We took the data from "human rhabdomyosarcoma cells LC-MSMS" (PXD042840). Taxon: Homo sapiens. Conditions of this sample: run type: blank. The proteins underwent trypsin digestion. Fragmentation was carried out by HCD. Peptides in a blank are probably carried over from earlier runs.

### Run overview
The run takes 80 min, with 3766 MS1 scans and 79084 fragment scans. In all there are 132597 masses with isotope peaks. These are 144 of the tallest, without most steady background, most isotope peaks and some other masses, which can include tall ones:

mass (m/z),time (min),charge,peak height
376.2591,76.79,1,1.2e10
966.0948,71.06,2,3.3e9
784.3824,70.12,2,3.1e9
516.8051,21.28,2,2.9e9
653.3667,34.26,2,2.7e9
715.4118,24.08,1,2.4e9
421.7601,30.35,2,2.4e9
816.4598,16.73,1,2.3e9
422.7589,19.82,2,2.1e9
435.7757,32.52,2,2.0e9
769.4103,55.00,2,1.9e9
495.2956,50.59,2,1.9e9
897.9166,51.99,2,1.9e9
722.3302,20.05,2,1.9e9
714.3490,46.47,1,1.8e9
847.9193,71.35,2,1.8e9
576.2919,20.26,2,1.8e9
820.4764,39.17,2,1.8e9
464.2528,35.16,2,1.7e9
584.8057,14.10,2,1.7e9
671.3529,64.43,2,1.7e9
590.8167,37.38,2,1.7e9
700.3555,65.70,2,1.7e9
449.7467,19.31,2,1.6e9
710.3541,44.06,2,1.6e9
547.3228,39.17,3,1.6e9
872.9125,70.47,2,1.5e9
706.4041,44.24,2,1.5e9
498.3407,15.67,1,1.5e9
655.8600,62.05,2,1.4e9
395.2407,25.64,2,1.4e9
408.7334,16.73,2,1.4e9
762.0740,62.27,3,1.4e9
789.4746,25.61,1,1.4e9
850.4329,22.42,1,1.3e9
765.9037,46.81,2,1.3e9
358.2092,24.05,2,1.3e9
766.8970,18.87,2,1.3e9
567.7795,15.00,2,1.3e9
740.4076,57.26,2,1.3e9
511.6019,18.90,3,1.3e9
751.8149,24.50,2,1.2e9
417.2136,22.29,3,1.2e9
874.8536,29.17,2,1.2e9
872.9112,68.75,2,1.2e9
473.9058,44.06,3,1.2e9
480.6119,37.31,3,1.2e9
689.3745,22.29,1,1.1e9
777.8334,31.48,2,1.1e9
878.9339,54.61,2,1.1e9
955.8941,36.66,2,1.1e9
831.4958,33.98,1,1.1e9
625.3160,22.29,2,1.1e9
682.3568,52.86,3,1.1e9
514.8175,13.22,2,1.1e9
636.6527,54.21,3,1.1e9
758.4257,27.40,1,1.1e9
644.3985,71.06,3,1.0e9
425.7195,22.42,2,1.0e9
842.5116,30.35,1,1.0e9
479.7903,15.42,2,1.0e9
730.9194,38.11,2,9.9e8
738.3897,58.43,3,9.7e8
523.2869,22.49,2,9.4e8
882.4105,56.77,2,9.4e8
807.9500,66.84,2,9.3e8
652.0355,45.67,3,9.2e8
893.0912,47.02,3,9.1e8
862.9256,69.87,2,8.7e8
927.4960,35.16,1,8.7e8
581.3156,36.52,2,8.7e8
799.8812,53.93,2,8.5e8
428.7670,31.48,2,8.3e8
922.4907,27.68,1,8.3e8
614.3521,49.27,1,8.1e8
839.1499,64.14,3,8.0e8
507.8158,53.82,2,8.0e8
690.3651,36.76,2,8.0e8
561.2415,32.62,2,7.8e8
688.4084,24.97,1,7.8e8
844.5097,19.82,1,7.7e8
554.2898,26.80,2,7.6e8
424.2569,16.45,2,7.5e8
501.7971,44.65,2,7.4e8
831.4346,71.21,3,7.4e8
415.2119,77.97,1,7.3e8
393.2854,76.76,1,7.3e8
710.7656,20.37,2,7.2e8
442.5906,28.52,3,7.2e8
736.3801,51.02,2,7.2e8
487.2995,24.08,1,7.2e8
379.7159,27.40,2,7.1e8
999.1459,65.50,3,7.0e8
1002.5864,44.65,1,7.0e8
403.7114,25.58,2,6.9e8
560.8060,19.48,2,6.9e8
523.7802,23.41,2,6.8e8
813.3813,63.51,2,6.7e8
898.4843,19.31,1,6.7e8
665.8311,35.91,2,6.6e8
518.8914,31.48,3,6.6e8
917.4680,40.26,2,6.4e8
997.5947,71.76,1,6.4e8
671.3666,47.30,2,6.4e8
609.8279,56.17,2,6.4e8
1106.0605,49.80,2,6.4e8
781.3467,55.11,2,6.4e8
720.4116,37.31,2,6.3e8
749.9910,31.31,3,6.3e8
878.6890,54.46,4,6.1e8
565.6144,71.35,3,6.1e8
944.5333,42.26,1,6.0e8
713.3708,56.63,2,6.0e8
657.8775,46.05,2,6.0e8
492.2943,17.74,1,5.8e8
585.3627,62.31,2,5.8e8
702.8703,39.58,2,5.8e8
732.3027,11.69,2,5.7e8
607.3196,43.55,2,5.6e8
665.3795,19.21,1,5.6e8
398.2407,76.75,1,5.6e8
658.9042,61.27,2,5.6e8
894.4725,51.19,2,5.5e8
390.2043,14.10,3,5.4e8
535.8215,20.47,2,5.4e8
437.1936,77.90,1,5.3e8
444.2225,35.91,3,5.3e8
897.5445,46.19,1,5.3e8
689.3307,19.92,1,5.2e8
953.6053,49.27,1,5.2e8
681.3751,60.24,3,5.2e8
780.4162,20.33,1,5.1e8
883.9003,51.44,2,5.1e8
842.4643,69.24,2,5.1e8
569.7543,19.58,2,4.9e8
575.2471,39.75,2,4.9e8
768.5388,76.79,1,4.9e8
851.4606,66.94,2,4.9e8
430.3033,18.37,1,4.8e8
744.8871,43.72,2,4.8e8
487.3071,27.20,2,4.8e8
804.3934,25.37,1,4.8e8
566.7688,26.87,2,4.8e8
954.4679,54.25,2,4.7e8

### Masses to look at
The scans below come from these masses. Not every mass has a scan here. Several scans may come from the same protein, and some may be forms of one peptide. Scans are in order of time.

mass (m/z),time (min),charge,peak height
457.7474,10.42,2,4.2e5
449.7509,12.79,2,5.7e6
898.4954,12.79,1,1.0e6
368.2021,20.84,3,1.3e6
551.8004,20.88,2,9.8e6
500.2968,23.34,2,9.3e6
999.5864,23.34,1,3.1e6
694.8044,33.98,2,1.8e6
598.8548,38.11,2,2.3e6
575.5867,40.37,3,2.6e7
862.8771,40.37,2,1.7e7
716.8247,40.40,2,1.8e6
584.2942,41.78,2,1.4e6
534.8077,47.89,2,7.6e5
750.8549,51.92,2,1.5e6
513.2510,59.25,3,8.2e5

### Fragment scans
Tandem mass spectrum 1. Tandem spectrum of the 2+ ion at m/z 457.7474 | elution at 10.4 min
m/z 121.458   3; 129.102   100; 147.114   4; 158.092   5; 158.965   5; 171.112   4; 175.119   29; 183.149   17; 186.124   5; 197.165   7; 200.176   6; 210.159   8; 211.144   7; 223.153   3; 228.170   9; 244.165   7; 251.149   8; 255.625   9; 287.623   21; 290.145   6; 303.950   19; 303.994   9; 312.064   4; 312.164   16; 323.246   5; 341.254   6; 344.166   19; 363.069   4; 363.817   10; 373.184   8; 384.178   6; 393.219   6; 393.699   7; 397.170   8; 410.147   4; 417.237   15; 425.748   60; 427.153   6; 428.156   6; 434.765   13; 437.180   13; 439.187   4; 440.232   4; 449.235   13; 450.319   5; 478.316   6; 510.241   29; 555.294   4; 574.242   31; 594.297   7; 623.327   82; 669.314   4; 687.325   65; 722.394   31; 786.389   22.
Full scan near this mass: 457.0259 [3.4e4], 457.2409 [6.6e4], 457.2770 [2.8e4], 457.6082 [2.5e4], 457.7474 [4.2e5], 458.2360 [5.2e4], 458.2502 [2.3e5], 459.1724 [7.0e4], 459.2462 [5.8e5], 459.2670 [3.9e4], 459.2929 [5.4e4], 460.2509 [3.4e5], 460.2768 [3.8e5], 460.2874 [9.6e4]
Fragment assignments: 158.09 y1-NH3 | 175.12 y1 | 200.18 a2 | 210.16 b2-H2O | 211.14 b2-NH3 | 228.17 b2 | 255.63 y4-CH4SO 2+ | 287.62 y4 2+ | 290.15 y2 | 312.16 y5-CH4SO 2+ | 323.25 b3-H2O | 341.25 b3 | 344.17 y5 2+ | 373.18 y3-CH4SO | 393.70 y6 2+ | 425.75 p-CH4SO 2+ | 437.18 y3 | 449.24 p-NH3 2+ | 450.32 a4 | 478.32 b4 | 510.24 y4-CH4SO | 574.24 y4 | 623.33 y5-CH4SO | 669.31 y5-H2O | 687.33 y5 | 722.39 y6-CH4SO | 786.39 y6
Plausible peptides:
* KVLHM[Oxidation]DR (0.99)
Source protein: Rab GDP dissociation inhibitor beta (GDI2, P50395) (or a close relative)

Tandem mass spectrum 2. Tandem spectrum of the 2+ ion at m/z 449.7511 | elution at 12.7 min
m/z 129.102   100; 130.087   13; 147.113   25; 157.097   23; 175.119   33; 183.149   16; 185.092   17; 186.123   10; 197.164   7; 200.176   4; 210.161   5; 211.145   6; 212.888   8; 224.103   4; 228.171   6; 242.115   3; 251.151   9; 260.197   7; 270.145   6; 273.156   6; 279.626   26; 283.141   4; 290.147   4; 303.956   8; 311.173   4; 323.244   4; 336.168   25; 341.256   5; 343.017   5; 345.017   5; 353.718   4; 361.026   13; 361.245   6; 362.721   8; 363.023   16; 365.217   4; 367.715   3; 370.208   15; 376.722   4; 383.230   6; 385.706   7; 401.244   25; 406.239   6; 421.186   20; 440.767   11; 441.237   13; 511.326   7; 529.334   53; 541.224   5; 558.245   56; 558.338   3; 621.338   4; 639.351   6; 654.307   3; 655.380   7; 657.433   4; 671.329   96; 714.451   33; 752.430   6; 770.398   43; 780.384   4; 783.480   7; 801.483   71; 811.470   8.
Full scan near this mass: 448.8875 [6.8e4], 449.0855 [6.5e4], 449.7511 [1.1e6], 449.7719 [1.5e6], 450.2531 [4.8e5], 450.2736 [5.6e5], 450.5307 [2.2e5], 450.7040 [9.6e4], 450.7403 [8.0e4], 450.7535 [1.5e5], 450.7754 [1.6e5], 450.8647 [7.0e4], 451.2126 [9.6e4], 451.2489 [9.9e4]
Against scan 1, this peptide measures about 15.99 Da lighter. Recurring here: that scan's b2, b3, y1 and y2. Shifted by that mass, divided by the ion's charge: that scan's y3 to 421.19, y4 to 558.25, y4 2+ to 279.63, y5 to 671.33, y5 2+ to 336.17.
Fragment assignments: 175.12 y1 | 200.18 a2 | 210.16 b2-H2O | 211.15 b2-NH3 | 228.17 b2 | 279.63 y4 2+ | 290.15 y2 | 323.24 b3-H2O | 336.17 y5 2+ | 341.26 b3 | 385.71 y6 2+ | 421.19 y3 | 441.24 p-NH3 2+ | 541.22 y4-NH3 | 558.25 y4 | 654.31 y5-NH3 | 671.33 y5 | 770.40 y6
Plausible peptides:
* KVLHMDR (0.99)
Source protein: Rab GDP dissociation inhibitor beta (GDI2, P50395) (or a close relative)

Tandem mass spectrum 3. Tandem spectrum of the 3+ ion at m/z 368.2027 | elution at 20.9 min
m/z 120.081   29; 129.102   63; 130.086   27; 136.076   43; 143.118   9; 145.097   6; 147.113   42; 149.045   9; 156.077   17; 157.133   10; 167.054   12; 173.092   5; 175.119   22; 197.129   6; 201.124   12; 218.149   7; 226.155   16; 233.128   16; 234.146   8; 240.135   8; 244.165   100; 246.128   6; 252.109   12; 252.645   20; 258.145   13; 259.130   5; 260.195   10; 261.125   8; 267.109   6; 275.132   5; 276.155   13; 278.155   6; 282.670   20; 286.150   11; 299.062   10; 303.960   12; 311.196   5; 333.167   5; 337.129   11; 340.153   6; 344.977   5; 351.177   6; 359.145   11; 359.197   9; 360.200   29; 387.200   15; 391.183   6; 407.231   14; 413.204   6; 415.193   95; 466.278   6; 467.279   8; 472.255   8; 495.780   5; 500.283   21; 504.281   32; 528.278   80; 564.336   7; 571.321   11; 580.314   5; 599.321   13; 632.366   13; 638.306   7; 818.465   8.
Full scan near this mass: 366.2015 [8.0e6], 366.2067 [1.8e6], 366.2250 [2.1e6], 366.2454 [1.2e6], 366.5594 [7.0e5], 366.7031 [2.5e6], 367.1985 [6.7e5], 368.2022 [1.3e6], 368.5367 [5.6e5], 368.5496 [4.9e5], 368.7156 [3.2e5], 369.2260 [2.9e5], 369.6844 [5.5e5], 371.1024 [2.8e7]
Fragment assignments: 129.10 y1-H2O | 130.09 y1-NH3 | 136.08 immonium Y | 147.11 y1 | 226.16 y2-H2O | 233.13 int. PY-CO | 244.17 y2 | 252.65 y4 2+ | 261.13 int. PY | 286.15 b2 | 387.20 a3 | 407.23 y3 | 415.19 b3 | 500.28 a4 | 504.28 y4 | 528.28 b4
Plausible peptides:
* REELAPYPK (0.99)
Source protein: Polyglutamine-binding protein 1 (PQBP1, O60828)

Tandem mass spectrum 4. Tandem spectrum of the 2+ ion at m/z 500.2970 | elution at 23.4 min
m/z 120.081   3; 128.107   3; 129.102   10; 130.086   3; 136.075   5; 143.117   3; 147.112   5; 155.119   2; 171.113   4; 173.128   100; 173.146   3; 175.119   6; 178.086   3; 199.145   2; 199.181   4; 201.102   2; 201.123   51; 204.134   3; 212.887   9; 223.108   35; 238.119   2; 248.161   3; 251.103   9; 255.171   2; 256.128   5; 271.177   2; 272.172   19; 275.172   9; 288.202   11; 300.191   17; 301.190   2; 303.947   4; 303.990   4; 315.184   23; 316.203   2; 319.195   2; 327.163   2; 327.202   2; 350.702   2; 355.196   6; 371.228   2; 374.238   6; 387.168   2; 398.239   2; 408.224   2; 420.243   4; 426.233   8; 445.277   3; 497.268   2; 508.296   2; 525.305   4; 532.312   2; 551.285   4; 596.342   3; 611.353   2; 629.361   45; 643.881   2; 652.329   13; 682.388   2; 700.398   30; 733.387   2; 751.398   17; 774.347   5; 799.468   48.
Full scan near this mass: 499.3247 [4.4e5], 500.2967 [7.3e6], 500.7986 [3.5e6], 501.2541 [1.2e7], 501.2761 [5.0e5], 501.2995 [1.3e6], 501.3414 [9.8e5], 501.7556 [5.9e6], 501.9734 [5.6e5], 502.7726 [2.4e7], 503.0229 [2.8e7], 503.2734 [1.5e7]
Fragment assignments: 129.10 y1-H2O | 130.09 y1-NH3 | 143.12 int. VA-CO | 147.11 y1 | 171.11 int. VA | 173.13 a2 | 199.15 int. VV | 201.12 b2 | 204.13 y2 | 238.12 int. APS-H2O | 256.13 int. APS | 275.17 y3 | 300.19 b3 | 315.18 y7 2+ | 327.16 int. APSA | 350.70 y8 2+ | 355.20 int. VAPS | 371.23 b4 | 374.24 y4 | 426.23 int. PSAVA | 445.28 y5 | 532.31 y6 | 611.35 y7-H2O | 629.36 y7 | 682.39 y8-H2O | 700.40 y8 | 799.47 y9
Plausible peptides:
* TVVAPSAVAGK (0.99)
Source protein: NADH dehydrogenase [ubiquinone] 1 beta subcomplex subunit 11, mitochondrial (NDUFB11, Q9NX14)

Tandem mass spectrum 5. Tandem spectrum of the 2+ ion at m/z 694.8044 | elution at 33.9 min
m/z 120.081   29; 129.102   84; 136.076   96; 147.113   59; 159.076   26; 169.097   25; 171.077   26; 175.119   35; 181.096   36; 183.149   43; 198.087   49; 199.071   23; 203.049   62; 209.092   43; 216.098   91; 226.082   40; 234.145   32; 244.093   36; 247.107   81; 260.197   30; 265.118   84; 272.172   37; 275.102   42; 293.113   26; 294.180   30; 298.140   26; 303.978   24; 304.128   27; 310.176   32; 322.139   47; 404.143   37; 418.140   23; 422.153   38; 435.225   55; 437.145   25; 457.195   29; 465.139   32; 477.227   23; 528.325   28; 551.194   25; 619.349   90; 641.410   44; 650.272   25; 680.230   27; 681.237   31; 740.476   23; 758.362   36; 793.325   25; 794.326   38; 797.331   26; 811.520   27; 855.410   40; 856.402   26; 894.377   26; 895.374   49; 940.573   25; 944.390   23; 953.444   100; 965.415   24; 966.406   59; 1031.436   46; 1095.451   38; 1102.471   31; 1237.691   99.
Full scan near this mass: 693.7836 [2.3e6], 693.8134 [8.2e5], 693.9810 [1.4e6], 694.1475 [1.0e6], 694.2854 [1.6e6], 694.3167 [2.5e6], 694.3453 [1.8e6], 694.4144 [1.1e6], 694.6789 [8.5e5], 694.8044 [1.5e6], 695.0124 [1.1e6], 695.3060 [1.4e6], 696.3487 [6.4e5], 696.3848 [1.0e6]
Fragment assignments: 120.08 immonium F | 129.10 y1-H2O | 147.11 y1 | 159.08 b2 | 198.09 b3-H2O | 216.10 b3 | 234.15 y2 | 797.33 y7 | 1031.44 y9 | 1102.47 y10
Plausible peptides:
* GTGAASFDEFGN[Deamidated]SK (0.90)
Source protein: Transcription initiation factor IIB (GTF2B, Q00403)

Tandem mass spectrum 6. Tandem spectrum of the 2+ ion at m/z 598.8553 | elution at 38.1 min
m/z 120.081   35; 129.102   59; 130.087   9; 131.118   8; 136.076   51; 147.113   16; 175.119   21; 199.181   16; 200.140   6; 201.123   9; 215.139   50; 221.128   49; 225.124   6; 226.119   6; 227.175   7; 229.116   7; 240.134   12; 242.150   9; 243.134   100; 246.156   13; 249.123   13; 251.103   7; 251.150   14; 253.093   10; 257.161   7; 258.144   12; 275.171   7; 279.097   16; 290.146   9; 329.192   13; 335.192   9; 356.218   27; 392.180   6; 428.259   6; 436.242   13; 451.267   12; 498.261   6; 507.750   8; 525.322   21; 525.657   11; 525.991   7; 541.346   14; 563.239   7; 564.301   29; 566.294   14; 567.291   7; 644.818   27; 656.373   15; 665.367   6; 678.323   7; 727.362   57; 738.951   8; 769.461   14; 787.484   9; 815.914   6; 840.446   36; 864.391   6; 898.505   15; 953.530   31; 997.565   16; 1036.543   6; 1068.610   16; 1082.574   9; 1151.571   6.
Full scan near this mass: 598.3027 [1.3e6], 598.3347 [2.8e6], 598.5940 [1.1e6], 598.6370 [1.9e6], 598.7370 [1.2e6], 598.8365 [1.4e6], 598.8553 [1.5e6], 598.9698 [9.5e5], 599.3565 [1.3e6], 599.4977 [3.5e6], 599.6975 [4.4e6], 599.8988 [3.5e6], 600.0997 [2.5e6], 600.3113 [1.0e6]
Fragment assignments: 175.12 y1 | 200.14 b2 | 329.19 y3 | 428.26 y4 | 541.35 y5 | 656.37 b6 | 769.46 y7 | 898.51 y8 | 997.57 y9 | 1068.61 y10
Plausible peptides:
* KAVELDLVPGR (0.90)
Source protein: Transcription initiation factor IIB (GTF2B, Q00403)

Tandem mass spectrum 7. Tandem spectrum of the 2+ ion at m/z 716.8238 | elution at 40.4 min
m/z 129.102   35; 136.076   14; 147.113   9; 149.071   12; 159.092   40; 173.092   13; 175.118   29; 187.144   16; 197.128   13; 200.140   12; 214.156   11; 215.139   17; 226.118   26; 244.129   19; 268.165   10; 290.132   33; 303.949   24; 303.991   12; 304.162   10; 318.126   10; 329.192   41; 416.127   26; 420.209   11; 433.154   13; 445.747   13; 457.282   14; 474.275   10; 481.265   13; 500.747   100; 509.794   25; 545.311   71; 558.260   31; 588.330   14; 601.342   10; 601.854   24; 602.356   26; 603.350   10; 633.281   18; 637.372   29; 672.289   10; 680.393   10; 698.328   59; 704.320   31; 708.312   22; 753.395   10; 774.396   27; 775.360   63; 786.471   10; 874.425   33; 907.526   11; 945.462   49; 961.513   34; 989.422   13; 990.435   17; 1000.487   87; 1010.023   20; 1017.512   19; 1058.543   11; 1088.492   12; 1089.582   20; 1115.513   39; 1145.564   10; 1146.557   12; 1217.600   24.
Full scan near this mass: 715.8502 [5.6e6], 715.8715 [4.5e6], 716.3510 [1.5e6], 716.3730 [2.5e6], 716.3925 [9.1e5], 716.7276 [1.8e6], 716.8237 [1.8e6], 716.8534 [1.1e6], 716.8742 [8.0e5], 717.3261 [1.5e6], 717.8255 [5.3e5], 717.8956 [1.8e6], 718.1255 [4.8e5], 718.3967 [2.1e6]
Fragment assignments: 159.09 immonium W | 175.12 y1 | 290.13 a2 | 318.13 b2 | 329.19 y3 | 433.15 b3 | 457.28 y4 | 500.75 y9 2+ | 558.26 y10 2+ | 588.33 y5 | 708.31 p-NH3 2+ | 774.40 y7 | 1000.49 y9 | 1115.51 y10
Plausible peptides:
* WMDPEGEMKPGR (0.99)
Source protein: Activated RNA polymerase II transcriptional coactivator p15 (SUB1, P53999)

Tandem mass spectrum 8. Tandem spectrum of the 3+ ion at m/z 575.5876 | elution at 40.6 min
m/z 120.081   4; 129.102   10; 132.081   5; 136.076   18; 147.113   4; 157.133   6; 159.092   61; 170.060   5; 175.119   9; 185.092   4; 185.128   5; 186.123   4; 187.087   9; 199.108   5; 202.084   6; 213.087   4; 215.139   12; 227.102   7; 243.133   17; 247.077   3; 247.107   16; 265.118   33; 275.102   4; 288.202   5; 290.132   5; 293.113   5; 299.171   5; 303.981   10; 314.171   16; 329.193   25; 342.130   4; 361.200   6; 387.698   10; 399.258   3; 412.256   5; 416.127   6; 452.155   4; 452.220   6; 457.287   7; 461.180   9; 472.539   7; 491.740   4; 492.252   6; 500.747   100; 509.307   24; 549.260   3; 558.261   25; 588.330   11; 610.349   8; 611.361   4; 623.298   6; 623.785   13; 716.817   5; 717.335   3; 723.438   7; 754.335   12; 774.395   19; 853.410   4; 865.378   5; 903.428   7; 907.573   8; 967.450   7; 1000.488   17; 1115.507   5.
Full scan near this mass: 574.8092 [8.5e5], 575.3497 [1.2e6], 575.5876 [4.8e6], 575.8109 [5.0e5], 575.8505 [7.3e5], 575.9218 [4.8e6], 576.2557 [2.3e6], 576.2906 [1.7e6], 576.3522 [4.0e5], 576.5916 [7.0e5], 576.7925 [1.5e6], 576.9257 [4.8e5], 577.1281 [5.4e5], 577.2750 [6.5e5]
Relative to scan 7, this peptide measures about 292.11 Da heavier. Shared peaks include that scan's y3, y4, y5, y7, y9, y9 2+, y10 and y10 2+.
Fragment assignments: 136.08 immonium Y | 159.09 immonium W | 175.12 y1 | 185.09 int. DP-CO | 199.11 int. PE-CO | 213.09 int. DP | 227.10 int. PE | 265.12 a2 | 275.10 b2-H2O | 293.11 b2 | 329.19 y3 | 342.13 int. DPE | 387.70 y7 2+ | 452.22 y8 2+ | 457.29 y4 | 461.18 b3-H2O | 491.74 y9-H2O 2+ | 500.75 y9 2+ | 549.26 y10-H2O 2+ | 558.26 y10 2+ | 588.33 y5 | 623.79 y11 2+ | 716.82 y12 2+ | 774.40 y7 | 903.43 y8 | 1000.49 y9 | 1115.51 y10
Plausible peptides:
* EYWMDPEGEMKPGR (0.99)
Source protein: Activated RNA polymerase II transcriptional coactivator p15 (SUB1, P53999)
Apparently also in the isolation window: LEAIITPPPAK, 2+, precursor 575.35. Ions: 147.11 y1 | 243.13 b2 | 314.17 b3 | 412.26 y4 | 509.31 y5 | 723.44 y7

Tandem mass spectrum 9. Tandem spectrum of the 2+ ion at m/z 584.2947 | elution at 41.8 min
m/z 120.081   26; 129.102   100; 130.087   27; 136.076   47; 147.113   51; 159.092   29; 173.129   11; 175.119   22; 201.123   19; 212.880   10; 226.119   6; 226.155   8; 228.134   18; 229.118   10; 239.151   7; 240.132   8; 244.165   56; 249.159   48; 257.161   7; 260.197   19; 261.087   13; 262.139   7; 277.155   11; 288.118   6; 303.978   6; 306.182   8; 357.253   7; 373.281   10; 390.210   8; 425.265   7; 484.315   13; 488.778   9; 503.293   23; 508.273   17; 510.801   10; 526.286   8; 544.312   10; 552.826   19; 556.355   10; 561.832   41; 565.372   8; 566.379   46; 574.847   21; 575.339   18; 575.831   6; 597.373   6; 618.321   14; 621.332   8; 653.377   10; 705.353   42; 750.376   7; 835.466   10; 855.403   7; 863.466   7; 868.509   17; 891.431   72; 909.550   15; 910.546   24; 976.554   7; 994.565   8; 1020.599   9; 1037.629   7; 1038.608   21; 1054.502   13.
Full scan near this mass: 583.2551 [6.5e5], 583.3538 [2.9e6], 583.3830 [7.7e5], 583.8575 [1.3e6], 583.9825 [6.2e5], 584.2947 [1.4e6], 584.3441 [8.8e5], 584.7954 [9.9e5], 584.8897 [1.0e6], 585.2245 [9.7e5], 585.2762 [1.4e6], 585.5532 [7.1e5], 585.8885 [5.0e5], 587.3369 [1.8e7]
Fragment assignments: 136.08 immonium Y | 159.09 immonium W | 175.12 y1 | 249.16 a2 | 277.16 b2 | 390.21 y3 | 503.29 y4 | 618.32 y5 | 705.35 y6 | 891.43 y7 | 1054.50 y8
Plausible peptides:
* IYWSDLSQR (0.99)
Source protein: Low-density lipoprotein receptor (LDLR, P01130)

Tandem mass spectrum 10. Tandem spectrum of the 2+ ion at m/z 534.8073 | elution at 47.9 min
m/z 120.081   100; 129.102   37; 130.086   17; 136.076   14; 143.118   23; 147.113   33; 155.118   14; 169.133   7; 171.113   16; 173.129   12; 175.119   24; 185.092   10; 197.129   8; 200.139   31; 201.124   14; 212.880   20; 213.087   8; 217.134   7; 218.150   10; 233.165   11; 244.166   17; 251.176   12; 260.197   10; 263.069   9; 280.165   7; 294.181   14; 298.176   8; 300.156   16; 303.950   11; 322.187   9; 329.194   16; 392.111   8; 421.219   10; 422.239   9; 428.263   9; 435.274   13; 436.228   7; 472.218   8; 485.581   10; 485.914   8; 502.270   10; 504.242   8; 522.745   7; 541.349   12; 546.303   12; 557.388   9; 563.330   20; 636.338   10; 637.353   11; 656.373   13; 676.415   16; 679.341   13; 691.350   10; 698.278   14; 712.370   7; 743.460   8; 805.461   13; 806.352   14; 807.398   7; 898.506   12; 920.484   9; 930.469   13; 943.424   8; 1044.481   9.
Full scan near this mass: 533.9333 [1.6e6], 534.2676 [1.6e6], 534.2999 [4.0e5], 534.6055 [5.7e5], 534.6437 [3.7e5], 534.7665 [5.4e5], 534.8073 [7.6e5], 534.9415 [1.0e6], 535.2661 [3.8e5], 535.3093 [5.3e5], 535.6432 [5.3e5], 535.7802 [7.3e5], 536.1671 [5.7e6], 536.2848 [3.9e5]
Against scan 6, the neutral mass is about 128.10 Da lighter. Shared peaks include that scan's y1, y3, y4, y5 and y8.
Fragment assignments: 143.12 a2 | 171.11 b2 | 175.12 y1 | 300.16 b3 | 329.19 y3 | 428.26 y4 | 541.35 y5 | 656.37 y6 | 898.51 y8
Plausible peptides:
* AVELDLVPGR (0.99)
Source protein: Transcription initiation factor IIB (GTF2B, Q00403)

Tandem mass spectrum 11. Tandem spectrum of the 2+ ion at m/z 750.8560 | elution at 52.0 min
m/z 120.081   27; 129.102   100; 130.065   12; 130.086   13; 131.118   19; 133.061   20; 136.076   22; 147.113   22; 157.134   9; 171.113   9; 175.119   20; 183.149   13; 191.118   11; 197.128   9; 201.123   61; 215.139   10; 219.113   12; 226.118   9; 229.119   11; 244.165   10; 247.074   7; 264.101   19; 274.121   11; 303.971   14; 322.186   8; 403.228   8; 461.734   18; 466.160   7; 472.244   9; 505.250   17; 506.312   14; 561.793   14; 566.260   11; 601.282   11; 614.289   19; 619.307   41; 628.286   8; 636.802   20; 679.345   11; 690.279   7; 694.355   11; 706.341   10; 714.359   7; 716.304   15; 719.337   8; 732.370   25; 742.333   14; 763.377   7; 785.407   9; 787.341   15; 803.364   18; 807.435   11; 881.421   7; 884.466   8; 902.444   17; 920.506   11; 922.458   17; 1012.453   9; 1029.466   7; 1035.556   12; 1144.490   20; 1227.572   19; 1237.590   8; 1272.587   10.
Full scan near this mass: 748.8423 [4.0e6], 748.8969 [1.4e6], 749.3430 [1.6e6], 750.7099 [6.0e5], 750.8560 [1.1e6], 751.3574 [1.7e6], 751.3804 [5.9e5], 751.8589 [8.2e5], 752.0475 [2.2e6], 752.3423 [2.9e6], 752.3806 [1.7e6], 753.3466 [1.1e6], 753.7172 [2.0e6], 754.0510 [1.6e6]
Fragment assignments: 133.06 y1 | 201.12 a2 | 229.12 b2 | 247.07 y2-NH3 | 264.10 y2 | 322.19 int. IAH | 461.73 b8 2+ | 466.16 y4 | 472.24 b4 | 561.79 b10 2+ | 601.28 b5 | 619.31 b11 2+ | 628.29 y11-NH3 2+ | 636.80 y11 2+ | 714.36 b6 | 716.30 y6 | 742.33 p-NH3 2+ | 785.41 b7 | 787.34 y7 | 922.46 b8 | 1029.47 y9 | 1035.56 b9 | 1144.49 y10 | 1272.59 y11
Plausible peptides:
* DIKDEIAHISDMN (0.99)
Source protein: Inhibitor of nuclear factor kappa-B kinase-interacting protein (IKBIP, Q70UQ0)

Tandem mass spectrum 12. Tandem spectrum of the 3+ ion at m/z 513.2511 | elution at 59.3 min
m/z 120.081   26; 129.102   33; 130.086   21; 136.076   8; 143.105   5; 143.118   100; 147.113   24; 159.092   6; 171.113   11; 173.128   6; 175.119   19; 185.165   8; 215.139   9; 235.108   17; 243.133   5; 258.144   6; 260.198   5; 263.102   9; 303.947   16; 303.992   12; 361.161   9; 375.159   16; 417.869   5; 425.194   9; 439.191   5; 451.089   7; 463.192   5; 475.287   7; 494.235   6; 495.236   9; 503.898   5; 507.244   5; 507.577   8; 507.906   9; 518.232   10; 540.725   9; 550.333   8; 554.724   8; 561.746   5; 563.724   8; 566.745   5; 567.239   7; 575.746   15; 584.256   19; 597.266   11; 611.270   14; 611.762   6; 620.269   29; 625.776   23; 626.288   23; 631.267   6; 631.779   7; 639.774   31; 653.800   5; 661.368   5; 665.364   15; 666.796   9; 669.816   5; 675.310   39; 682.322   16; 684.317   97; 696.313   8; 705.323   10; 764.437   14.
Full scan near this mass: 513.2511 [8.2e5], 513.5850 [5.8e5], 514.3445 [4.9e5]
Fragment assignments: 129.10 y1-H2O | 130.09 y1-NH3 | 143.12 a2 | 147.11 y1 | 159.09 immonium W | 171.11 b2 | 258.14 b3 | 260.20 y2 | 475.29 y4 | 507.24 p-H2O 3+ | 507.58 p-NH3 3+ | 518.23 y8-H2O 2+ | 575.75 y9-NH3 2+ | 584.26 y9 2+ | 661.37 y5 | 675.31 y11-H2O 2+ | 684.32 y11 2+
Plausible peptides:
* GISLNPEQWSQLK with a calcium ion in place of two protons (+37.947 Da); the site is not settled (0.90)
Source protein: Activated RNA polymerase II transcriptional coactivator p15 (SUB1, P53999)

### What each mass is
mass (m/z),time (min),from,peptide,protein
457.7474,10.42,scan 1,KVLHM[Oxidation]DR,GDI2 (or a close relative)
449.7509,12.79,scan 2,KVLHMDR,GDI2 (or a close relative)
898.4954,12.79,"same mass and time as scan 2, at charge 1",KVLHMDR,GDI2 (or a close relative)
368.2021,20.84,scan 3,REELAPYPK,PQBP1
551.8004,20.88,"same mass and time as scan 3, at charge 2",REELAPYPK,PQBP1
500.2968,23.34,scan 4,TVVAPSAVAGK,NDUFB11
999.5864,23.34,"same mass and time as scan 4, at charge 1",TVVAPSAVAGK,NDUFB11
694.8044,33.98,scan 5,GTGAASFDEFGN[Deamidated]SK,GTF2B
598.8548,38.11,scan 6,KAVELDLVPGR,GTF2B
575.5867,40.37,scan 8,EYWMDPEGEMKPGR,SUB1
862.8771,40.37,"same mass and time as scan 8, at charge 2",EYWMDPEGEMKPGR,SUB1
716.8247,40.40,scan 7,WMDPEGEMKPGR,SUB1
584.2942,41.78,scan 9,IYWSDLSQR,LDLR
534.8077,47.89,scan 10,AVELDLVPGR,GTF2B
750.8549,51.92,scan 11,DIKDEIAHISDMN,IKBIP
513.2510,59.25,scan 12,"GISLNPEQWSQLK and a calcium ion in place of two protons (+37.947 Da), position not fixed by the fragments",SUB1

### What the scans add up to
- Scans 5, 6 and 10: 3 peptides of Transcription initiation factor IIB (GTF2B, Q00403). These scans cover residues 87-100 and 238-248 of its 316 residues.
- Scans 7, 8 and 12: 3 peptides of Activated RNA polymerase II transcriptional coactivator p15 (SUB1, P53999). These scans cover residues 87-100 and 102-114 of its 127 residues.